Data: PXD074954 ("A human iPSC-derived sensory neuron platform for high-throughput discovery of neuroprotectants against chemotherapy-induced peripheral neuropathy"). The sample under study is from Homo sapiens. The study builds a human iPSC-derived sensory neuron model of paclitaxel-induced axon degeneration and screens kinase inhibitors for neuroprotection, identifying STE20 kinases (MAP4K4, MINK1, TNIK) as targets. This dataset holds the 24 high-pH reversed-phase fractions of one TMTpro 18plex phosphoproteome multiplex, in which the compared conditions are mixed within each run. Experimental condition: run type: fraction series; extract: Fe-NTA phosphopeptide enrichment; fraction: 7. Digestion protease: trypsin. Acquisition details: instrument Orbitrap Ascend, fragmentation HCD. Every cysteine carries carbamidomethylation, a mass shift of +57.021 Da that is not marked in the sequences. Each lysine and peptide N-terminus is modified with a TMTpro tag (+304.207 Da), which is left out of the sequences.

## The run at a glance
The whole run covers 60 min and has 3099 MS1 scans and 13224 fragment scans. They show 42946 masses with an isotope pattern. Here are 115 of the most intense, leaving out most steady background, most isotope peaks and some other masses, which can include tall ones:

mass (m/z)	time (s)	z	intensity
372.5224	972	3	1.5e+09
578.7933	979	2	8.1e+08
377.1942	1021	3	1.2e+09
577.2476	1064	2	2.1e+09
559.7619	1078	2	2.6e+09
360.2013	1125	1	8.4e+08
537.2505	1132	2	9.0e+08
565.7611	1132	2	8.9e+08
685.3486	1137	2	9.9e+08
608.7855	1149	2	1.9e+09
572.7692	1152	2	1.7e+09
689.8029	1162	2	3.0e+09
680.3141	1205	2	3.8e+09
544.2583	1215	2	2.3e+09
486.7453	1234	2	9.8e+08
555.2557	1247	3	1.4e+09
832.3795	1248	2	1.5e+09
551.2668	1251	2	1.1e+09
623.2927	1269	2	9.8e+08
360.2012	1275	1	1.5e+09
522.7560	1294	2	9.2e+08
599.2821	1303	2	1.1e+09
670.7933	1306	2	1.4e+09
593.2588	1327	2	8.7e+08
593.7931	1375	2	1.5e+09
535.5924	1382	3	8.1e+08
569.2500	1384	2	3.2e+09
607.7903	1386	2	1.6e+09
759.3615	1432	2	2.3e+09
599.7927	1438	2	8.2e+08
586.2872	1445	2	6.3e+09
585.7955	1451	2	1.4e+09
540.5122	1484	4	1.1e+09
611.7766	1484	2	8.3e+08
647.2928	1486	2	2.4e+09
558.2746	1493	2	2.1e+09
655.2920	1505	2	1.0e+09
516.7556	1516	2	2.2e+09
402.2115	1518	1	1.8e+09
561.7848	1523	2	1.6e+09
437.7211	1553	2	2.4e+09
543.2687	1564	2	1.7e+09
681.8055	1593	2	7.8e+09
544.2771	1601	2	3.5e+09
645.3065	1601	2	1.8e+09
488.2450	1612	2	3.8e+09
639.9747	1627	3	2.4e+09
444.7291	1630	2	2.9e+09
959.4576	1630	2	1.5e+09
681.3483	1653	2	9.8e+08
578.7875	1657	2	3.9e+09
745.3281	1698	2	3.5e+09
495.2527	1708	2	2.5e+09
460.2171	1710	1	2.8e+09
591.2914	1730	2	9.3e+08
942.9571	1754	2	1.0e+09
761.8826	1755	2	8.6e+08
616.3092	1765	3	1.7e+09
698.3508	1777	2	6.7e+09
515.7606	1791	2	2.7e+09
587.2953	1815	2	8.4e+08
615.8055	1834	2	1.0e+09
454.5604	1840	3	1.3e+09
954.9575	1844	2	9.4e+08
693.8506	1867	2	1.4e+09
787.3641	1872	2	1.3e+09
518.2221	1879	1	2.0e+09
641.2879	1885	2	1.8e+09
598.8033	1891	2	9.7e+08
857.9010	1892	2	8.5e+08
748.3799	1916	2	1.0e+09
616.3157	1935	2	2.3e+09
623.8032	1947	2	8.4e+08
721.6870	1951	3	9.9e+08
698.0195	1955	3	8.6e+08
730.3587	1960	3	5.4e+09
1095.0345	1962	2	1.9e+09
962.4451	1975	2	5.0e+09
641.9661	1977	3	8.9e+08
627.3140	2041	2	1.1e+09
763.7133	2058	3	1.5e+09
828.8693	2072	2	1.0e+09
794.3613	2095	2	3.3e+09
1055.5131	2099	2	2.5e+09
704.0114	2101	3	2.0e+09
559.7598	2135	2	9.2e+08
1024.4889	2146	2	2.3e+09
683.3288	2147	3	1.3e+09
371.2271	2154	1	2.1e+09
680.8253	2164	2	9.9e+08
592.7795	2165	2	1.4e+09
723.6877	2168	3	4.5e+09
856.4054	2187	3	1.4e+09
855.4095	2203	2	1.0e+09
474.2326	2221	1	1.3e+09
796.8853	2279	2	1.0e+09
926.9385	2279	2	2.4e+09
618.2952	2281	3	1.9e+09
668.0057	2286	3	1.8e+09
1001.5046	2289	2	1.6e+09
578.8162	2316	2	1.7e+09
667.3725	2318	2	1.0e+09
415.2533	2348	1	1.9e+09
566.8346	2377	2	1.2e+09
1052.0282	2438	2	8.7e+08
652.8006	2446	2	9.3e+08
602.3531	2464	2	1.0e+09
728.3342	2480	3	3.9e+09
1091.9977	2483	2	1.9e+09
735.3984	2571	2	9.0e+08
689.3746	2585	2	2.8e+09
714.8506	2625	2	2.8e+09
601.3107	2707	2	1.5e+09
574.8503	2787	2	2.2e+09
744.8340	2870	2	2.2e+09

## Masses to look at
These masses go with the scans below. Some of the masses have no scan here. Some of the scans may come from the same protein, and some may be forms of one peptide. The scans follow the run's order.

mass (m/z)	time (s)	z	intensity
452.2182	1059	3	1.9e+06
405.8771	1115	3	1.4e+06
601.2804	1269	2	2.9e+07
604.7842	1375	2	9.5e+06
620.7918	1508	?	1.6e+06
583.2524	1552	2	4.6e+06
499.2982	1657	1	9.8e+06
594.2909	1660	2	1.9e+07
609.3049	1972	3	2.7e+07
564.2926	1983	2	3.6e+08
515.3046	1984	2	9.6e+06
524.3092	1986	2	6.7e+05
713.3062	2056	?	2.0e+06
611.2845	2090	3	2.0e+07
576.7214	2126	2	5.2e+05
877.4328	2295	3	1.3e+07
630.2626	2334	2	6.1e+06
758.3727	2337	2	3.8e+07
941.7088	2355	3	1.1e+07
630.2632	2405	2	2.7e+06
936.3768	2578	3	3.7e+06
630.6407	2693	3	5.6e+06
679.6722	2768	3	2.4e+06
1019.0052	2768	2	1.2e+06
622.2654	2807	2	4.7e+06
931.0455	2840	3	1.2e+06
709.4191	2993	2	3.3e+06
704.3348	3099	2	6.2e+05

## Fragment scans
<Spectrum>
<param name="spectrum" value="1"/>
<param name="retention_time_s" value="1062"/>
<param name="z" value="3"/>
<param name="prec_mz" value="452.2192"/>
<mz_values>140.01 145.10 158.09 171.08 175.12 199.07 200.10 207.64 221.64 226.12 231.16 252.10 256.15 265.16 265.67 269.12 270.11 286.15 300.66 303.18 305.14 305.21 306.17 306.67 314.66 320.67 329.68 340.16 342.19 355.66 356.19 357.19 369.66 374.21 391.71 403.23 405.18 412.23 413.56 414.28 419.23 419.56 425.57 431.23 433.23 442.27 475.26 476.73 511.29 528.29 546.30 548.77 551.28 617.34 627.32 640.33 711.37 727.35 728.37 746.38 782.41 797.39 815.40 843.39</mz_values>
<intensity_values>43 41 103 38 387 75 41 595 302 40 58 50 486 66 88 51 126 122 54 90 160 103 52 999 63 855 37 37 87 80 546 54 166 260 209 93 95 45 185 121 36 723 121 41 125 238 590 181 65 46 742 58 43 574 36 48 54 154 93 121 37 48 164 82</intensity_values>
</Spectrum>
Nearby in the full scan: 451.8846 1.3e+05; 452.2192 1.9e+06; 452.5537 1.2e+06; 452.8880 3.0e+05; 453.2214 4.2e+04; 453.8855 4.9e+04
Fragment ions:
y1	175.12
y2	303.18
y3	374.21
y4	475.26
y5	546.30
y6	617.34
y7	746.38
b1	442.27
b1++	221.64
b2++	305.14
b3++	369.66
b4++	405.18
y1-NH3	158.09
y2-NH3	286.15
y3-NH3	357.19
y5-H2O	528.29
y7-H2O	728.37
y8-H3PO4	815.40
b2-H3PO4	511.29
b2-H3PO4++	256.15
b3-H3PO4	640.33
b3-H3PO4++	320.67
b4-H3PO4	711.37
b4-H3PO4++	356.19
b5-H3PO4	782.41
b5-H3PO4++	391.71
a1	414.28
p-H3PO4+++	419.56
internal AQ	200.10
intact tag	305.21
Suggested sequence: HS[Phospho]EAATAQR
Match probability: 0.99

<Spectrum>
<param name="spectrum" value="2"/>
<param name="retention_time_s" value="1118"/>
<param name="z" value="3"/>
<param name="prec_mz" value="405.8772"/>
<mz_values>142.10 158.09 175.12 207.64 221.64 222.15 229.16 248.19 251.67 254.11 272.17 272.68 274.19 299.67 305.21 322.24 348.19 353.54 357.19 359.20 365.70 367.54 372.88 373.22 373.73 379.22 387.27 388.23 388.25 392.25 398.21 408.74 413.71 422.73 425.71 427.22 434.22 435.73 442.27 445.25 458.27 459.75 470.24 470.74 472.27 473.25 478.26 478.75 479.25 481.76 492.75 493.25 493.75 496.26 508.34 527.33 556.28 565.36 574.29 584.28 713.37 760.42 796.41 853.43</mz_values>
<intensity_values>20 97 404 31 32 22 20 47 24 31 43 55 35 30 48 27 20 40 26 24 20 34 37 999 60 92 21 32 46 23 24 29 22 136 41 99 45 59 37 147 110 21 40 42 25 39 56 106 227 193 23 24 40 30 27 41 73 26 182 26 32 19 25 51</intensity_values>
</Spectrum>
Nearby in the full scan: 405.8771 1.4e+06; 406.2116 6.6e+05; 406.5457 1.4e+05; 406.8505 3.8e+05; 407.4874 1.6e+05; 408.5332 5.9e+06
Fragment ions:
y1	175.12
y2	274.19
y3	388.23
y4	445.25
y5	574.29
y6++	365.70
y1-NH3	158.09
y5-H2O	556.28
y6-NH3	713.37
y6-NH3++	357.19
b2-H3PO4++	272.68
b5-H3PO4++	422.73
b6-H3PO4++	472.27
p-H3PO4+++	373.22
intact tag	305.21
Suggested sequence: T[Phospho]REGNVR
Match probability: 0.99

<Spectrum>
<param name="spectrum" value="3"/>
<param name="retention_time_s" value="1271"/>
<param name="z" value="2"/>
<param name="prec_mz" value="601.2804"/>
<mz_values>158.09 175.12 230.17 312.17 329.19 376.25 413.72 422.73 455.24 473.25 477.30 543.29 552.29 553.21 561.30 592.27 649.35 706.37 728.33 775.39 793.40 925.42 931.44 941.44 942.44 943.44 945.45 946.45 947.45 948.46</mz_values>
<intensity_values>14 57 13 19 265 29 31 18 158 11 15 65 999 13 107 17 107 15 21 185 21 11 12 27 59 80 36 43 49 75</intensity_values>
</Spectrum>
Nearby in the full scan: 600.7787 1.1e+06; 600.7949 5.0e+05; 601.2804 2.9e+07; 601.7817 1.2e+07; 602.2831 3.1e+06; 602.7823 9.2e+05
Fragment ions:
y1	175.12
y3	329.19
y5	553.21
b1	376.25
b2	477.30
b4	649.35
b5	706.37
y1-NH3	158.09
y3-NH3	312.17
y5-H3PO4	455.24
y8-H3PO4	728.33
b6-H3PO4	775.39
p-H3PO4++	552.29
p-H2O++	592.27
Suggested sequence: ATGDGS[Phospho]PGR
Match probability: 0.99

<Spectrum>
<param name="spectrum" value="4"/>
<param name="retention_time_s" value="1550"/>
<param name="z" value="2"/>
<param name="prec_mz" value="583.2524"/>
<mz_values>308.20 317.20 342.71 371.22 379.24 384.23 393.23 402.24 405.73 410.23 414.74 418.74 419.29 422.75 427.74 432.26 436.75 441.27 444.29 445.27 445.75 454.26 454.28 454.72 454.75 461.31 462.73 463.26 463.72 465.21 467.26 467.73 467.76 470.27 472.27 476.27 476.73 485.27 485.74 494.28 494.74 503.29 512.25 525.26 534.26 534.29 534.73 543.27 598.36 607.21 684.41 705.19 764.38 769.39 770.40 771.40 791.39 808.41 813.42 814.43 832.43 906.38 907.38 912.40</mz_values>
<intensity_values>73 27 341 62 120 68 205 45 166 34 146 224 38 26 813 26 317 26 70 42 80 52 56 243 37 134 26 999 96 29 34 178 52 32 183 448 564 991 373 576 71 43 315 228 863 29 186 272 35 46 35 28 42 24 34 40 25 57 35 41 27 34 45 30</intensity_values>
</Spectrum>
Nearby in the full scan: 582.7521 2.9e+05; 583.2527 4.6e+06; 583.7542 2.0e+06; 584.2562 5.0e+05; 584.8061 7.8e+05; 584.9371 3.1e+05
Fragment ions:
y6	705.19
b1	461.31
y6-H3PO4	607.21
b3-NH3	598.36
b4-H3PO4	684.41
b4-H2O	764.38
b4-H3PO4++	342.71
b5-H3PO4++	393.23
b6-H3PO4++	476.73
p-H3PO4++	534.26
Suggested sequence: RPGS[Phospho]TS[Phospho]P
Match probability: 0.95

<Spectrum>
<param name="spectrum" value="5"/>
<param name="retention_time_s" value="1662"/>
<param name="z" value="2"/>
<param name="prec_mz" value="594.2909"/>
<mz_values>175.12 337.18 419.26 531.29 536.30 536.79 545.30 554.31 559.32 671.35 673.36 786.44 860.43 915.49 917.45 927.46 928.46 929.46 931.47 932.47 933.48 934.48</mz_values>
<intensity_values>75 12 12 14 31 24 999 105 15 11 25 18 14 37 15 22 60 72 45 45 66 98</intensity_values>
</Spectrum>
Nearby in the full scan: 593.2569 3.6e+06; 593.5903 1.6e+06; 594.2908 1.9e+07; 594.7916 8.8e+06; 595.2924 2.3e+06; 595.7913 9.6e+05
Fragment ions:
y1	175.12
y4	531.29
b1	419.26
y6-H3PO4	671.35
b3-H3PO4	559.32
b4-H3PO4	673.36
b5-H3PO4	786.44
b6-H3PO4	915.49
p-H3PO4++	545.30
Suggested sequence: NAS[Phospho]NLER
Match probability: 0.99

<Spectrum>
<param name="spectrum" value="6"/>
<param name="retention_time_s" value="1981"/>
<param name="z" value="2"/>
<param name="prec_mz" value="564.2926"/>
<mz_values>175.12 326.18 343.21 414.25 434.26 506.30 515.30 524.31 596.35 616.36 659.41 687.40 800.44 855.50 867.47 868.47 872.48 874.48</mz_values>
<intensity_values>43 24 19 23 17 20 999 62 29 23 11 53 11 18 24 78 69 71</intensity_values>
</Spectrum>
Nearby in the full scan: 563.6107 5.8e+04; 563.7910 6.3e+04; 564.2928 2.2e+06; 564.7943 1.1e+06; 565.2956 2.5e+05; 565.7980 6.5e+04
Fragment ions:
y1	175.12
y3	343.21
y4	414.25
b1	434.26
y3-NH3	326.18
y6-H3PO4	596.35
b3-H3PO4	616.36
b4-H3PO4	687.40
b6-H3PO4	855.50
p-H3PO4++	515.30
Suggested sequence: ELS[Phospho]APAR
Match probability: 0.85

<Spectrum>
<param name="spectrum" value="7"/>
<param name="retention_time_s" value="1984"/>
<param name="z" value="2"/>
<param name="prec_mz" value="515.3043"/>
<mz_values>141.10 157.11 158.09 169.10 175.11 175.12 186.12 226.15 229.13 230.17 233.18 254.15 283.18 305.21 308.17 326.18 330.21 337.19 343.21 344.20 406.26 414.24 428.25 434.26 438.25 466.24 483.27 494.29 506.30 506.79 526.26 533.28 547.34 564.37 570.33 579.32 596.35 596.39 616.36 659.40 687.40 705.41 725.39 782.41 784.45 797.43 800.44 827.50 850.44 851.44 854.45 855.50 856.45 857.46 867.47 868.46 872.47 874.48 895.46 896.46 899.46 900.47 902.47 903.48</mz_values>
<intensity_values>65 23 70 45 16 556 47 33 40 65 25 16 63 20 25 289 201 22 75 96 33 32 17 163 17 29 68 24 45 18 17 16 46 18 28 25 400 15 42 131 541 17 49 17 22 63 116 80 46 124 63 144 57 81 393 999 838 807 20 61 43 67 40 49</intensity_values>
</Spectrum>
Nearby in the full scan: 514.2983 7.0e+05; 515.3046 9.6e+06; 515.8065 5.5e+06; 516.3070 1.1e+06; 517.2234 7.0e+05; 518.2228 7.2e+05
Relative to scan 6, the neutral mass is about 97.98 Da lighter. The peaks in common include that scan's b1, y1, y3 and y4.
Fragment ions:
y1	175.12
y3	343.21
y4	414.24
y5	483.27
y6	596.35
b1	434.26
b2	547.34
b3	616.36
b4	687.40
b5	784.45
b6	855.50
y1-H2O	157.11
y1-NH3	158.09
y2-NH3	229.13
y3-NH3	326.18
y5-NH3	466.24
y6-NH3	579.32
a1	406.26
a4	659.40
a6	827.50
p-H2O++	506.30
p-NH3++	506.79
internal LS[Dehydrated]A	254.15
intact tag	305.21
Suggested sequence: ELS[Dehydrated]APAR
Match probability: 0.90

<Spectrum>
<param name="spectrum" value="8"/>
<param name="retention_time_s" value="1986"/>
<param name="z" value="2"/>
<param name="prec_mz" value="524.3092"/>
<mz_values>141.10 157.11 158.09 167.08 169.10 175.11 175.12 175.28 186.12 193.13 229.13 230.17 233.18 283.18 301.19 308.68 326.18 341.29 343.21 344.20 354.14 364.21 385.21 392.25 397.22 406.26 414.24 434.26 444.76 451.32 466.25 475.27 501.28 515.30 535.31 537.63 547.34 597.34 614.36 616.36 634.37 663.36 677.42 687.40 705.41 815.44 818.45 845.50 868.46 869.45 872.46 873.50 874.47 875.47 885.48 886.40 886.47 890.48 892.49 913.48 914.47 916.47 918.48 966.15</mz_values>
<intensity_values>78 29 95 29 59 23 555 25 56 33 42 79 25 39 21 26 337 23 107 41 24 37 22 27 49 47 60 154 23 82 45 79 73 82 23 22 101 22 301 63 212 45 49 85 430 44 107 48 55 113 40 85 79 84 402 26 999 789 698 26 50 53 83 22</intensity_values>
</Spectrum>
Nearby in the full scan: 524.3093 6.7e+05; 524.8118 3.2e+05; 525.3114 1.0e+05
Compared with scan 7, the neutral mass is about 18.01 Da heavier. The peaks in common include scan 7's b1, b2, y1, y3 and y4. Moved by the same mass: scan 7's b3 to 634.37, b4 to 705.41, b6 to 873.50, y5 to 501.28, y6 to 614.36.
Fragment ions:
y1	175.12
y3	343.21
y4	414.24
y5	501.28
y6	614.36
b1	434.26
b2	547.34
b3	634.37
b4	705.41
b6	873.50
y1-H2O	157.11
y1-NH3	158.09
y2-NH3	229.13
y3-NH3	326.18
y4-NH3	397.22
y6-NH3	597.34
b3-H2O	616.36
b4-H2O	687.40
a1	406.26
a4	677.42
a6	845.50
p-H2O++	515.30
Suggested sequence: ELSAPAR
Match probability: 0.99

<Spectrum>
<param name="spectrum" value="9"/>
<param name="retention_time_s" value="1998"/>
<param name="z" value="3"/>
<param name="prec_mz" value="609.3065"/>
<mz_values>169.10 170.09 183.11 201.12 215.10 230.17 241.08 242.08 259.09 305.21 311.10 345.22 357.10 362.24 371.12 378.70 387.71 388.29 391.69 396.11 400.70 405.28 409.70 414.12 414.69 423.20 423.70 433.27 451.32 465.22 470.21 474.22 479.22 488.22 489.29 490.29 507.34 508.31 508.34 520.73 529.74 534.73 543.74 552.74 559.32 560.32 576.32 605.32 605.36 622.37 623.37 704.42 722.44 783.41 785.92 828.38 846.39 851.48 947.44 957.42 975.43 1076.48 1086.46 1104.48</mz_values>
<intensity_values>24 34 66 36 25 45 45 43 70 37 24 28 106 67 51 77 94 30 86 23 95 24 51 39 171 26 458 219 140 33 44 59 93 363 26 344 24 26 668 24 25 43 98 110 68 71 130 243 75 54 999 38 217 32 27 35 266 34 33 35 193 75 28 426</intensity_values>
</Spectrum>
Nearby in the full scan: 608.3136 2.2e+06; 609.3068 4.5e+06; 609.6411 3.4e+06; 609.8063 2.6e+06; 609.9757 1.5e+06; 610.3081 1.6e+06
Fragment ions:
y1	451.32
y2	508.34
y3	623.37
y4	722.44
y5	851.48
y11+++	465.22
b1	362.24
b2	433.27
b3	490.29
b4	605.32
b7	846.39
b8	975.43
b9	1104.48
y3-H2O	605.36
y4-H2O	704.42
b7-H2O	828.38
b8-H2O	957.42
b9-H2O	1086.46
a2	405.28
a8	947.44
a9	1076.48
internal VD	215.10
internal EE-H2O	241.08
internal DGS[Dehydrated]	242.08
internal EE	259.09
internal DGS[Dehydrated]D	357.10
internal GS[Dehydrated]DE	371.12
intact tag	305.21
Suggested sequence: GAGDGS[Dehydrated]DEEVDGK
Match probability: 0.85

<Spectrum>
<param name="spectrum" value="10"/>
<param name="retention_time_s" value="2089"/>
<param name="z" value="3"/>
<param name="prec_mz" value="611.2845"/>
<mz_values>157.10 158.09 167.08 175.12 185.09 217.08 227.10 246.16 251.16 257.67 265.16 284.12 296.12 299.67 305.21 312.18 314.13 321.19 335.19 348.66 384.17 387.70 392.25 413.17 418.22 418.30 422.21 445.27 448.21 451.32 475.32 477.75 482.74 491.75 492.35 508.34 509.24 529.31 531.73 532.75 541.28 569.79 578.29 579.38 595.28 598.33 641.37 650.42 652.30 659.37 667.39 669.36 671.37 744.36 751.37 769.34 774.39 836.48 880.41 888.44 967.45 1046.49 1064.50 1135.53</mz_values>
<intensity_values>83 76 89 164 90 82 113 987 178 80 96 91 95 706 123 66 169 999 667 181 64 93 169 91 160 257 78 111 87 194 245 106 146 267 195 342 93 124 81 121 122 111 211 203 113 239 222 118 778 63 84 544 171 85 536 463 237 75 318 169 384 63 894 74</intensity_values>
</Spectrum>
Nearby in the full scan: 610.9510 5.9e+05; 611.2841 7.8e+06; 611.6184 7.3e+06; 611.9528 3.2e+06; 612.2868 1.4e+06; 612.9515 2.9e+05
Fragment ions:
y1	175.12
y2	246.16
y4	448.21
y5	595.28
y6	652.30
y7	751.37
y8	880.41
y9	967.45
y10	1064.50
y10++	532.75
y11	1135.53
b1	392.25
b2	529.31
b2++	265.16
b3++	348.66
b4++	384.17
y1-NH3	158.09
y10-H2O	1046.49
b3-H3PO4	598.33
b3-H3PO4++	299.67
b4-H3PO4	669.36
b4-H3PO4++	335.19
b7-H3PO4++	491.75
b7-H2O++	531.73
b8-H3PO4++	541.28
b9-H3PO4++	569.79
b12-H3PO4++	744.36
p-H3PO4+++	578.29
internal VG	157.10
internal PS-H2O	167.08
internal PS	185.09
internal SE	217.08
internal PSE-H2O	296.12
internal PSE	314.13
intact tag	305.21
Suggested sequence: SHS[Phospho]APSEVGFSDAR selected as M+1
Match probability: 0.99

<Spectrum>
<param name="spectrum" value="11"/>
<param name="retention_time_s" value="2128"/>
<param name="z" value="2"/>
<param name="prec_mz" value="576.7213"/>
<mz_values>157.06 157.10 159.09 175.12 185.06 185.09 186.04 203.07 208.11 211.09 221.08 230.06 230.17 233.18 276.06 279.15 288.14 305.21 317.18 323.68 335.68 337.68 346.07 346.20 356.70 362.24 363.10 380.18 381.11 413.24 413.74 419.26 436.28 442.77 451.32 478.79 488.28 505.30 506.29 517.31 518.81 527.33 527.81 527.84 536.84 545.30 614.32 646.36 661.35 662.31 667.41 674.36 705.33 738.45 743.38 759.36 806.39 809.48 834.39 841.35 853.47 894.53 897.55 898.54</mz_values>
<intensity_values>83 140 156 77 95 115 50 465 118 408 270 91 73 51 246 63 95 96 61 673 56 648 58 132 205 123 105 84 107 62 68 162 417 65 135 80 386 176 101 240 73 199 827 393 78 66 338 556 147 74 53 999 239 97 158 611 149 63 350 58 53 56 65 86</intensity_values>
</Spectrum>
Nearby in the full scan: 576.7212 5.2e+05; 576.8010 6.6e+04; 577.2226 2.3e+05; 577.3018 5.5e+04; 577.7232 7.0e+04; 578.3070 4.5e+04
Fragment ions:
y2	221.08
y3	381.11
b1	362.24
b2	419.26
y2-H2O	203.07
y3-H2O	363.10
b3-H3PO4	488.28
b4-H3PO4	674.36
b5-H3PO4	834.39
imm(W)	159.09
intact tag	305.21
Suggested sequence: GGS[Phospho]WCDS
Match probability: 0.99

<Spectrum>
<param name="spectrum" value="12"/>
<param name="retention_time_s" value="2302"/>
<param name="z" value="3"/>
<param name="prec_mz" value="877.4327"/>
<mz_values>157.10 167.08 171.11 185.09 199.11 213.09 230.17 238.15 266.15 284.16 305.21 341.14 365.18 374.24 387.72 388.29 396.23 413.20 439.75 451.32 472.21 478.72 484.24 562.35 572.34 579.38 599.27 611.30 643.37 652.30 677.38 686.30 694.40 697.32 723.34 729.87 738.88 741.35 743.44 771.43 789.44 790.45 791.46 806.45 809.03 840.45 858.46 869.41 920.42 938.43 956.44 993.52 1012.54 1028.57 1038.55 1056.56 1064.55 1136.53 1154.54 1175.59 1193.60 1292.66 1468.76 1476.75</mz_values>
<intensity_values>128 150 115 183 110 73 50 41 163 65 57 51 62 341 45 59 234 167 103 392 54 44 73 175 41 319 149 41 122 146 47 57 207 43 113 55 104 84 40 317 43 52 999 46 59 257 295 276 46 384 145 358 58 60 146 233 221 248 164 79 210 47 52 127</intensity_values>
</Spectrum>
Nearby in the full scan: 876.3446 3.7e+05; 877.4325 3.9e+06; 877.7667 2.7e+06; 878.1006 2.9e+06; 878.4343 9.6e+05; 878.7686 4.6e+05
Fragment ions:
y1	451.32
y2	579.38
y3	694.40
y4	791.46
y4++	396.23
y5++	439.75
y6	993.52
y7	1064.55
y8	1193.60
y9	1292.66
y11	1476.75
y11++	738.88
b1	472.21
b4	741.35
b5	869.41
b6	956.44
b8	1154.54
y2-NH3	562.35
y3-NH3	677.38
y4-NH3++	387.72
y8-H2O	1175.59
y11-H2O++	729.87
b3-H3PO4	572.34
b3-H2O	652.30
b4-H3PO4	643.37
b4-H2O	723.34
b5-H3PO4	771.43
b6-H3PO4	858.46
b6-H2O	938.43
b8-H3PO4	1056.56
b8-H2O	1136.53
b12-H3PO4	1468.76
internal SP-CO	157.10
internal SP-H2O	167.08
internal PT-CO	171.11
internal SP	185.09
internal PT	199.11
internal PD	213.09
internal PSV-H2O	266.15
internal PSV	284.16
internal PDQ	341.14
internal PSVE	413.20
internal PSVEA	484.24
internal PSVEAD	599.27
internal PTPSVE	611.30
intact tag	305.21
Suggested sequence: S[Phospho]PTAQSPTPSVEADSPDQK
Match probability: 0.99

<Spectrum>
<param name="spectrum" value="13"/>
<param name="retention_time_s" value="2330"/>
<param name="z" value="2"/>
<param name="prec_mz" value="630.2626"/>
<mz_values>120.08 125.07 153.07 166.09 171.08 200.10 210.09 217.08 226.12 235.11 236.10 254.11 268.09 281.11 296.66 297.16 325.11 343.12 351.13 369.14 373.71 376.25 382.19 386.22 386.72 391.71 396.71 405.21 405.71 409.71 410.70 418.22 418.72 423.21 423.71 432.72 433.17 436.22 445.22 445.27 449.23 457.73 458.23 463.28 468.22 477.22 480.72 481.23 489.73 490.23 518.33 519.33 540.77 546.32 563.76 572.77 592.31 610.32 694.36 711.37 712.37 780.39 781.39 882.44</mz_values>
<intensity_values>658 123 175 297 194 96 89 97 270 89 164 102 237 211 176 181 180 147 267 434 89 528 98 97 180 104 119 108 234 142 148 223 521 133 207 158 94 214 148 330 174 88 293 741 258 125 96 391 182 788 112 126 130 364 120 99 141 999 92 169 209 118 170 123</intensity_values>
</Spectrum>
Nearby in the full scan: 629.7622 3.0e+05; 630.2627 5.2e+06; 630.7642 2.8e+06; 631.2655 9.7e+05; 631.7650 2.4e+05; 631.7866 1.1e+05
Fragment ions:
y1	166.09
y2	281.11
b1	376.25
b2	463.28
b3	610.32
b4	711.37
b2-H2O	445.27
b3-CH4SO	546.32
b3-H2O	592.31
b5-H3PO4	780.39
imm(F)	120.08
Suggested sequence: ASM[Oxidation]TS[Phospho]TDF
Match probability: 0.65
Runners-up: ASM[Oxidation]TST[Phospho]DF - 0.35
Same sequence; the site is what is uncertain.

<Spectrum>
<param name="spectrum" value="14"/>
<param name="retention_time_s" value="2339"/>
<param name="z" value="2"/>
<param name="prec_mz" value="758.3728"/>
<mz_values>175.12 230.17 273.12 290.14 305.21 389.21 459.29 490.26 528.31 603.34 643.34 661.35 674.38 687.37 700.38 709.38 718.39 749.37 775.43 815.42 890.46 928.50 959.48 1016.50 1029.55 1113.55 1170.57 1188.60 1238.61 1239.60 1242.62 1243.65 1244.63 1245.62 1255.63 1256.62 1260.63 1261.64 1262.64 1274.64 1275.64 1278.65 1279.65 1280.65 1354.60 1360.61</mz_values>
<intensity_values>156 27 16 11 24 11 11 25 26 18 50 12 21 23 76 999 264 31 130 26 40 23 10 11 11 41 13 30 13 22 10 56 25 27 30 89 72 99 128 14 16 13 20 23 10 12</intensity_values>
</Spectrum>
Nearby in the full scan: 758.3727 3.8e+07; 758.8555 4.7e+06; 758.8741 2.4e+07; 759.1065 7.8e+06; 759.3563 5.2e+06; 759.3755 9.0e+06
Fragment ions:
y1	175.12
y2	290.14
y3	389.21
y4	490.26
y5	603.34
y6	674.38
y7	775.43
y8	890.46
b2	459.29
y2-NH3	273.12
y9-H3PO4	959.48
y10-H3PO4	1016.50
b3-H3PO4	528.31
b4-H3PO4	643.34
b6-H3PO4	815.42
b7-H3PO4	928.50
b8-H3PO4	1029.55
b10-H3PO4	1243.65
p-H3PO4++	709.38
p-H2O++	749.37
intact tag	305.21
Suggested sequence: PGS[Phospho]DTALTVDR
Match probability: 0.99

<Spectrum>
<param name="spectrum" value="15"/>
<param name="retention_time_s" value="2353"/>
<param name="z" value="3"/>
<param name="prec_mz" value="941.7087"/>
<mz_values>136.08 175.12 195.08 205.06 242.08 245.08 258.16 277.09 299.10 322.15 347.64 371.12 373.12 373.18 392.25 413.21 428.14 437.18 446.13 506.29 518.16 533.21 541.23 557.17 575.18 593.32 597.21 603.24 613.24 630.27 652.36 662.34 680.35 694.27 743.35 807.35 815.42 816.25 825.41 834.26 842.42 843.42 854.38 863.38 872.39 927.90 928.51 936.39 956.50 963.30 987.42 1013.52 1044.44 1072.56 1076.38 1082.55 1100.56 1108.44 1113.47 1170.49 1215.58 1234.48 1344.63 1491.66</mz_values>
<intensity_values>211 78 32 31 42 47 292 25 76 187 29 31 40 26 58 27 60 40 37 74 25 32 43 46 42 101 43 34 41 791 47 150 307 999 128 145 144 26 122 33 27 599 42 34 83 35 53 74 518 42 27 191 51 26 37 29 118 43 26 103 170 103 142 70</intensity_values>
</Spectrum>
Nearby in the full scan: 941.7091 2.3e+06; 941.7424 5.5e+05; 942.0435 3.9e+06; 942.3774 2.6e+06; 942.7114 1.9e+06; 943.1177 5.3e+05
Fragment ions:
y1	175.12
y2	322.15
y3	437.18
y4	597.21
y5	694.27
y5++	347.64
y6	807.35
y7	936.39
y9	1108.44
b1	392.25
b2	506.29
b3	593.32
b4	680.35
b5	843.42
b6	956.50
b7	1013.52
b8	1100.56
b9	1215.58
b10	1344.63
b11	1491.66
y2-CH4SO	258.16
y3-CH4SO	373.18
y4-CH4SO	533.21
y5-CH4SO	630.27
y6-CH4SO	743.35
y7-CH4SO	872.39
y8-CH4SO	987.42
y9-CH4SO	1044.44
y11-H3PO4	1234.48
b4-H2O	662.34
b5-H2O	825.41
b8-H2O	1082.55
a4	652.36
a5	815.42
a6	928.51
a8	1072.56
internal M[Oxidation]G	205.06
internal DE	245.08
internal EM[Oxidation]	277.09
internal PCD	373.12
imm(Y)	136.08
Suggested sequence: SNSSYLGSDEM[Oxidation]GS[Phospho]GDELPCDM[Oxidation]R
Match probability: 0.99

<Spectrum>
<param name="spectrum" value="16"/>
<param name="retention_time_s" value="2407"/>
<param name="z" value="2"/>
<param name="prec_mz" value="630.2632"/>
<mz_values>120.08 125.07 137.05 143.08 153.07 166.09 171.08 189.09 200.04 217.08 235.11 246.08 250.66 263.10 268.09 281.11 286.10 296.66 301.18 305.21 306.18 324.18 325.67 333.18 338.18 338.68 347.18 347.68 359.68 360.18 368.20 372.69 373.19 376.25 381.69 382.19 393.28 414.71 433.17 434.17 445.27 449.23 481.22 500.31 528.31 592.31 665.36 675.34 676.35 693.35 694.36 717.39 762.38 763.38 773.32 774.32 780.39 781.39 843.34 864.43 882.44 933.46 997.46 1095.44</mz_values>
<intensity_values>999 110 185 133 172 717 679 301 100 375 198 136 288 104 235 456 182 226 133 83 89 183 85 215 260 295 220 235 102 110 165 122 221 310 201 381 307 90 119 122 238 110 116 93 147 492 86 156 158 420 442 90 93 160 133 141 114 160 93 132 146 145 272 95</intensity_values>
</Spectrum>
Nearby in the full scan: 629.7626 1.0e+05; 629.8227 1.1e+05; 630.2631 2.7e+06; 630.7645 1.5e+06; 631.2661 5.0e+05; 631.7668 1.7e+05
Fragment ions:
y1	166.09
y2	281.11
b1	376.25
y2-H2O	263.10
b2-H3PO4	445.27
b3-H3PO4	592.31
b4-H3PO4	693.35
b4-H2O	773.32
b5-H3PO4	780.39
imm(F)	120.08
intact tag	305.21
Suggested sequence: AS[Phospho]M[Oxidation]TSTDF
Match probability: 0.99

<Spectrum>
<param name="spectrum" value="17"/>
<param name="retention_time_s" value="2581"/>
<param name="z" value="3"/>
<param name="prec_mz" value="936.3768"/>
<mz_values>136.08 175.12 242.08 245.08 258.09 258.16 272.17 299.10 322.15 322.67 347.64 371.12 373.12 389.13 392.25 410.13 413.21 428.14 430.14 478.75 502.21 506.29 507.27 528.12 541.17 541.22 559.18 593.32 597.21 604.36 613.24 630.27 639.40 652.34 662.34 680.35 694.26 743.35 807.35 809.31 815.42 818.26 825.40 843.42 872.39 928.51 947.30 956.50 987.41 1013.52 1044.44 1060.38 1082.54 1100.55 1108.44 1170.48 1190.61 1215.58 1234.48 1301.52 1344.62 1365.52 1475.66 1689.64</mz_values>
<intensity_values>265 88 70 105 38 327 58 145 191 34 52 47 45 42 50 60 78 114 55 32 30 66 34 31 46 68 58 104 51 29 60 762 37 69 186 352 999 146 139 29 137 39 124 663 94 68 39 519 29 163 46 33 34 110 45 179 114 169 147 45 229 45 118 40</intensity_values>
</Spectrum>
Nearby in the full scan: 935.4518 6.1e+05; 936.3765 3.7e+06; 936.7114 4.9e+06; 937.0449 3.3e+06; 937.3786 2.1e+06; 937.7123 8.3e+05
Relative to scan 15, the neutral mass is about 16.00 Da lighter. Shared peaks include that scan's b10, y1, y2, y4, y5, y5++, y6 and y9. Shifted by that mass: scan 15's b11 to 1475.66.
Fragment ions:
y1	175.12
y2	322.15
y4	597.21
y5	694.26
y5++	347.64
y6	807.35
y9	1108.44
b1	392.25
b2	506.29
b3	593.32
b4	680.35
b5	843.42
b6	956.50
b7	1013.52
b8	1100.55
b9	1215.58
b10	1344.62
b11	1475.66
y2-CH4SO	258.16
y5-CH4SO	630.27
y6-CH4SO	743.35
y7-CH4SO	872.39
y8-CH4SO	987.41
y9-CH4SO	1044.44
y11-H3PO4	1234.48
y12-H3PO4	1365.52
b4-H2O	662.34
b5-H2O	825.40
b8-H2O	1082.54
a5	815.42
a6	928.51
internal DE	245.08
internal PC	258.09
internal PCD	373.12
internal GSDE	389.13
imm(Y)	136.08
Suggested sequence: SNSSYLGSDEMGS[Phospho]GDELPCDM[Oxidation]R
Match probability: 0.99

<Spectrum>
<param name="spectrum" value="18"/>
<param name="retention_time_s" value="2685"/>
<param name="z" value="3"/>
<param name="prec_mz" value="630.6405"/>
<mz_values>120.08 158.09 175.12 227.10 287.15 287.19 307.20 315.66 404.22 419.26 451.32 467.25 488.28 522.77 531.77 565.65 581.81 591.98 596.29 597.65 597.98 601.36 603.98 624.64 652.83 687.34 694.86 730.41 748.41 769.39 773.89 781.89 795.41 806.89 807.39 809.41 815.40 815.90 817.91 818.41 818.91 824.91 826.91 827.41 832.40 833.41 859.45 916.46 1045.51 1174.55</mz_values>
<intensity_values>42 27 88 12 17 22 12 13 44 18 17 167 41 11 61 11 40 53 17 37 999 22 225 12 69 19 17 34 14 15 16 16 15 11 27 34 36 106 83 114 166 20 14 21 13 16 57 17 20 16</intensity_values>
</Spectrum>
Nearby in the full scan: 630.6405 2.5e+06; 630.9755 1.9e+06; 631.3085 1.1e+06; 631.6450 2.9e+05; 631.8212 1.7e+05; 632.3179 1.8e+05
Fragment ions:
y1	175.12
y4	404.22
y6++	315.66
y8++	467.25
y9++	531.77
y10++	596.29
y11++	652.83
b1	419.26
y1-NH3	158.09
y7-NH3	769.39
y8-NH3	916.46
y9-NH3	1045.51
y9-H2O++	522.77
y10-NH3	1174.55
y12-H3PO4++	687.34
b2-H3PO4	488.28
b3-H3PO4	601.36
b4-H3PO4	730.41
b5-H3PO4	859.45
b7-H3PO4++	581.81
b9-H3PO4++	694.86
b11-H3PO4++	773.89
b12-H3PO4++	809.41
p-H3PO4+++	597.98
p-H2O+++	624.64
internal PE	227.10
imm(F)	120.08
Suggested sequence: NS[Phospho]LEEFRPEASAR
Match probability: 0.99

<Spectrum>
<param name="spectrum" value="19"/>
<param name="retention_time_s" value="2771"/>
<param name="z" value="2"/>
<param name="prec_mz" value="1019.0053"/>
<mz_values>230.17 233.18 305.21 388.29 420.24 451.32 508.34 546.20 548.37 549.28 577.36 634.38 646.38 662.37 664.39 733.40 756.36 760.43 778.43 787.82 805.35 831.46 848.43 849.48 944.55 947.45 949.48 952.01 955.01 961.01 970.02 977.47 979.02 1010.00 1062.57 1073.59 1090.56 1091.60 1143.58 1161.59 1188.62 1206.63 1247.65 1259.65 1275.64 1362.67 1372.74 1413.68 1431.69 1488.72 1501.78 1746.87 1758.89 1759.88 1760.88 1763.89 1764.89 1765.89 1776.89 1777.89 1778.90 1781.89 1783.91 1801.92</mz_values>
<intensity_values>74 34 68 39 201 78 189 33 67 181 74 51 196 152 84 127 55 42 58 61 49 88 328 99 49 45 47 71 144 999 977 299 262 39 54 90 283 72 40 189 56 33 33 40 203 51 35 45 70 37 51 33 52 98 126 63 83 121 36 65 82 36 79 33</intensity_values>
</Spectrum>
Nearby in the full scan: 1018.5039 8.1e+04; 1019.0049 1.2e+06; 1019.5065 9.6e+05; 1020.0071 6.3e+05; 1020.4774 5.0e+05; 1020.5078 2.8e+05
Fragment ions:
y1	451.32
y2	508.34
y6	947.45
y11	1488.72
b1	420.24
b2	549.28
b3	662.37
b4	733.40
b5	848.43
b6	977.47
b7	1090.56
b8	1161.59
b9	1275.64
b10	1362.67
y3-H3PO4	577.36
y4-H3PO4	664.39
y5-H3PO4	778.43
y6-H3PO4	849.48
y8-H3PO4	1091.60
y9-H3PO4	1206.63
b8-H2O	1143.58
b11-H3PO4	1431.69
a3	634.38
a6	949.48
a7	1062.57
a9	1247.65
p-H3PO4++	970.02
p-H2O++	1010.00
intact tag	305.21
Suggested sequence: DELADEIANSS[Phospho]GK
Match probability: 0.98

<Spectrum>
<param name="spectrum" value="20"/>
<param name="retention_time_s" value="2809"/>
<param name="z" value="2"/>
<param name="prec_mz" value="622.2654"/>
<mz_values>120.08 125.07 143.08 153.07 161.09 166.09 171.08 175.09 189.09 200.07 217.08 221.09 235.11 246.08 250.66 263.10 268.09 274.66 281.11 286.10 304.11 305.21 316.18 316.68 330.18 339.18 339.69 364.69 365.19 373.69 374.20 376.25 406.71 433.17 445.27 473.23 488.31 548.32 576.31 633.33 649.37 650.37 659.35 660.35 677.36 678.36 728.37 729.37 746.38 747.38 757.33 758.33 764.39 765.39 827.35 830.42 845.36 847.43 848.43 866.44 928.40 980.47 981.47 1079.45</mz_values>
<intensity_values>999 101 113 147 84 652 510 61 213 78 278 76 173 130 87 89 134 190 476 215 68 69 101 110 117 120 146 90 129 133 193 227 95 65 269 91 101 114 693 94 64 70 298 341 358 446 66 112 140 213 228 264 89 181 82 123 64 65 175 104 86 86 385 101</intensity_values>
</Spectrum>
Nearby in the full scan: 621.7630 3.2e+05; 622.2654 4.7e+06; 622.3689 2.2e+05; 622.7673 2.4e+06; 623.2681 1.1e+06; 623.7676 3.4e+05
Relative to scan 16, this peptide measures about 16.00 Da lighter. Recurring here: that scan's b1, y1 and y2.
Fragment ions:
y1	166.09
y2	281.11
b1	376.25
y2-H2O	263.10
b2-H3PO4	445.27
b3-H3PO4	576.31
b4-H3PO4	677.36
b4-H2O	757.33
b5-H3PO4	764.39
b7-H3PO4	980.47
internal STD-H2O	286.10
internal STD	304.11
imm(F)	120.08
intact tag	305.21
Suggested sequence: AS[Phospho]MTSTDF
Match probability: 0.99

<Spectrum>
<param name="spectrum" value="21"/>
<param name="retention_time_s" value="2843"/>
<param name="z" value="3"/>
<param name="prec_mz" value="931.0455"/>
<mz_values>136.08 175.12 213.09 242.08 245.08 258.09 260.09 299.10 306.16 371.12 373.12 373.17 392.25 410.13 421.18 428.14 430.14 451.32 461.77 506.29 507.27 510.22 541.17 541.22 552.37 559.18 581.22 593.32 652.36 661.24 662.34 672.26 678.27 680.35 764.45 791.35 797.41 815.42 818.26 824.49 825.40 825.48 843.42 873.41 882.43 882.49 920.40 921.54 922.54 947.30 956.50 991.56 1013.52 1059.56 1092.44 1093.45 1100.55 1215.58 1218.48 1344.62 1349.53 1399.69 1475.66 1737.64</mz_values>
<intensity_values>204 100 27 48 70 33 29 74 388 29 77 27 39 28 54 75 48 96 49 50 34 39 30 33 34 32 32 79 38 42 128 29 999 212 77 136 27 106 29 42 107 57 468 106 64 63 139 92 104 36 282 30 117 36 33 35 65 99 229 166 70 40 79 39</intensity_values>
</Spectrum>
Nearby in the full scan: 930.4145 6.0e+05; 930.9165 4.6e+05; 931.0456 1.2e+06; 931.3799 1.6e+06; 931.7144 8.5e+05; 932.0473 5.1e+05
Against scan 17, the neutral mass is about 15.99 Da lighter. The peaks in common include that scan's b5, b6, b7, b8, b9, b10, b11 and y1. Moved by the same mass: that scan's y2 to 306.16, y4 to 581.22, y5 to 678.27, y6 to 791.35, y9 to 1092.44.
Fragment ions:
y1	175.12
y2	306.16
y3	421.18
y4	581.22
y5	678.27
y6	791.35
y7	920.40
y9	1092.44
b1	392.25
b2	506.29
b3	593.32
b4	680.35
b5	843.42
b6	956.50
b7	1013.52
b8	1100.55
b9	1215.58
b10	1344.62
b11	1475.66
y5-NH3	661.24
y11-H3PO4	1218.48
y12-H3PO4	1349.53
y16-H3PO4	1737.64
b4-H2O	662.34
b5-H2O	825.40
a4	652.36
a5	815.42
internal GSD-H2O	242.08
internal DE	245.08
internal PC	258.09
internal GSD	260.09
internal PCD	373.12
internal LGSD	373.17
imm(Y)	136.08
y9 iso1	1093.45
Suggested sequence: SNSSYLGSDEMGS[Phospho]GDELPCDMR
Match probability: 0.99

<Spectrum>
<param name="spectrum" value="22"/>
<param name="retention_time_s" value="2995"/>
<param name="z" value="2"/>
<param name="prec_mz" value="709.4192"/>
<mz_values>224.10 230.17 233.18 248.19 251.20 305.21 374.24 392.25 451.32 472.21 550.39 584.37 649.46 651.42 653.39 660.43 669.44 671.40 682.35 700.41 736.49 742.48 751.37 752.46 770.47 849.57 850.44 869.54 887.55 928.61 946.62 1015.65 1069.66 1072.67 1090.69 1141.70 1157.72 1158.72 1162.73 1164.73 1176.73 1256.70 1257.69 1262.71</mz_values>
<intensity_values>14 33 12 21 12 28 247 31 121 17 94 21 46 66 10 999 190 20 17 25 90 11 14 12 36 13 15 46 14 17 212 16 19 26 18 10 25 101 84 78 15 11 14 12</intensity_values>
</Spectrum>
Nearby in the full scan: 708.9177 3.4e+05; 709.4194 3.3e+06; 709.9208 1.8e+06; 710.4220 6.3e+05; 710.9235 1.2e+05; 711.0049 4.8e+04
Fragment ions:
y1	451.32
y2	550.39
y3	649.46
y4	736.49
y5	849.57
y6	946.62
b1	472.21
b3	682.35
y6-H2O	928.61
b3-H3PO4	584.37
b4-H3PO4	671.40
b4-H2O	751.37
b5-H3PO4	770.47
b5-H2O	850.44
b6-H3PO4	869.54
p-H3PO4++	660.43
p-H2O++	700.41
intact tag	305.21
Suggested sequence: S[Phospho]PLSVVK
Match probability: 0.99

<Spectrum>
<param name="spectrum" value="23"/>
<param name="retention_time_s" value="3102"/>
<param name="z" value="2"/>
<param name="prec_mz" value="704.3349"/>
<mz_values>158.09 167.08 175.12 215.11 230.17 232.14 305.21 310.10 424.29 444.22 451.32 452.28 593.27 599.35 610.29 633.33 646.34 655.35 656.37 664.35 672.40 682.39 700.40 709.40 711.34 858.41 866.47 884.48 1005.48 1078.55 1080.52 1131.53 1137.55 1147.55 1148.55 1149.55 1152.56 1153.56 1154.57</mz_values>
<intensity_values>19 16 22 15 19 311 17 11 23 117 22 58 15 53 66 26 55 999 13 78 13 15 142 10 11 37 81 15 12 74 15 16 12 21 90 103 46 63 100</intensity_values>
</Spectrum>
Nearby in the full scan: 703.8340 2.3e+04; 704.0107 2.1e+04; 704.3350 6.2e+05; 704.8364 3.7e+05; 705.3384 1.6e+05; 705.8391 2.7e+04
Fragment ions:
y1	175.12
y2	232.14
y4	444.22
b1	452.28
b2	599.35
b3	700.40
y1-NH3	158.09
y2-NH3	215.11
y6-H3PO4	610.29
y7-H3PO4	711.34
y8-H3PO4	858.41
b3-H2O	682.39
b5-H3PO4	866.47
b7-H3PO4	1078.55
a1	424.29
a3	672.40
p-H3PO4++	655.35
intact tag	305.21
Suggested sequence: FFTPS[Phospho]PDGR
Match probability: 0.99

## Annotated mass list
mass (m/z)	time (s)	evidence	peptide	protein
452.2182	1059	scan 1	HS[Phospho]EAATAQR	HNRNPD
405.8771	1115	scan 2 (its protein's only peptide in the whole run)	T[Phospho]REGNVR	GNB2 (or a close relative) (rests on one peptide)
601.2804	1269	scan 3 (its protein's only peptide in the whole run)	ATGDGS[Phospho]PGR	HCN3 (rests on one peptide)
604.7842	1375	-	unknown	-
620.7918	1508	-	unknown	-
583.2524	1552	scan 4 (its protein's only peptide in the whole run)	RPGS[Phospho]TS[Phospho]P	CIITA (or a close relative) (rests on one peptide)
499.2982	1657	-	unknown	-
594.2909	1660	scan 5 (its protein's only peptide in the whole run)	NAS[Phospho]NLER	LUZP1 (rests on one peptide)
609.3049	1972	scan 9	GAGDGS[Dehydrated]DEEVDGK	MYH9
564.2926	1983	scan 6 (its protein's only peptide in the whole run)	ELS[Phospho]APAR	ISCU (rests on one peptide)
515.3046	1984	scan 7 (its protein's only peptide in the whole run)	ELS[Dehydrated]APAR	ISCU (rests on one peptide)
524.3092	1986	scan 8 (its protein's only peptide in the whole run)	ELSAPAR	ISCU (rests on one peptide)
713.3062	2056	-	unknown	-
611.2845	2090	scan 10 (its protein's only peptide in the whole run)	SHS[Phospho]APSEVGFSDAR selected as M+1	LUZP1 (rests on one peptide)
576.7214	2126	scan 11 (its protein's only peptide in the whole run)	GGS[Phospho]WCDS	PICK1 (rests on one peptide)
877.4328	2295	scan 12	S[Phospho]PTAQSPTPSVEADSPDQK	GRAMD2B
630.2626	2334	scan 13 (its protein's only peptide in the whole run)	ASM[Oxidation]TS[Phospho]TDF (site uncertain)	CPT1C (rests on one peptide)
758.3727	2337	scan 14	PGS[Phospho]DTALTVDR	TMCC3
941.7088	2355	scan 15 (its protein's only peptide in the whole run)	SNSSYLGSDEM[Oxidation]GS[Phospho]GDELPCDM[Oxidation]R	PREX1 (rests on one peptide)
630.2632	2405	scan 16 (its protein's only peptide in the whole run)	AS[Phospho]M[Oxidation]TSTDF	CPT1C (rests on one peptide)
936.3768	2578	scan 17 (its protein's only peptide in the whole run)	SNSSYLGSDEMGS[Phospho]GDELPCDM[Oxidation]R	PREX1 (rests on one peptide)
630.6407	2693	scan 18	NS[Phospho]LEEFRPEASAR	TMCC3
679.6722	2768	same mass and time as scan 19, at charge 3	DELADEIANSS[Phospho]GK	MYH9
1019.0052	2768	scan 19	DELADEIANSS[Phospho]GK	MYH9
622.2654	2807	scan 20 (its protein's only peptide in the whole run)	AS[Phospho]MTSTDF	CPT1C (rests on one peptide)
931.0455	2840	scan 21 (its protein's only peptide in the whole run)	SNSSYLGSDEMGS[Phospho]GDELPCDMR	PREX1 (rests on one peptide)
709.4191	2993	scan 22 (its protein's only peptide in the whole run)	S[Phospho]PLSVVK	KDM4B (rests on one peptide)
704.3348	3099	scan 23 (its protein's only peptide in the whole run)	FFTPS[Phospho]PDGR	KAT6A (or a close relative) (rests on one peptide)

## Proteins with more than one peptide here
- Scans 5 and 10: 2 peptides of Leucine zipper protein 1 (LUZP1, Q86V48). These scans cover residues 231-237 and 903-916 of its 1076 residues.
- Scans 9 and 19: 2 peptides of Myosin-9 (MYH9, P35579). These scans cover residues 1704-1716 and 1938-1950 of its 1960 residues.
- Scans 14 and 18: 2 peptides of Transmembrane and coiled-coil domain protein 3 (TMCC3, Q9ULS5). These scans cover residues 2-12 and 225-237 of its 477 residues.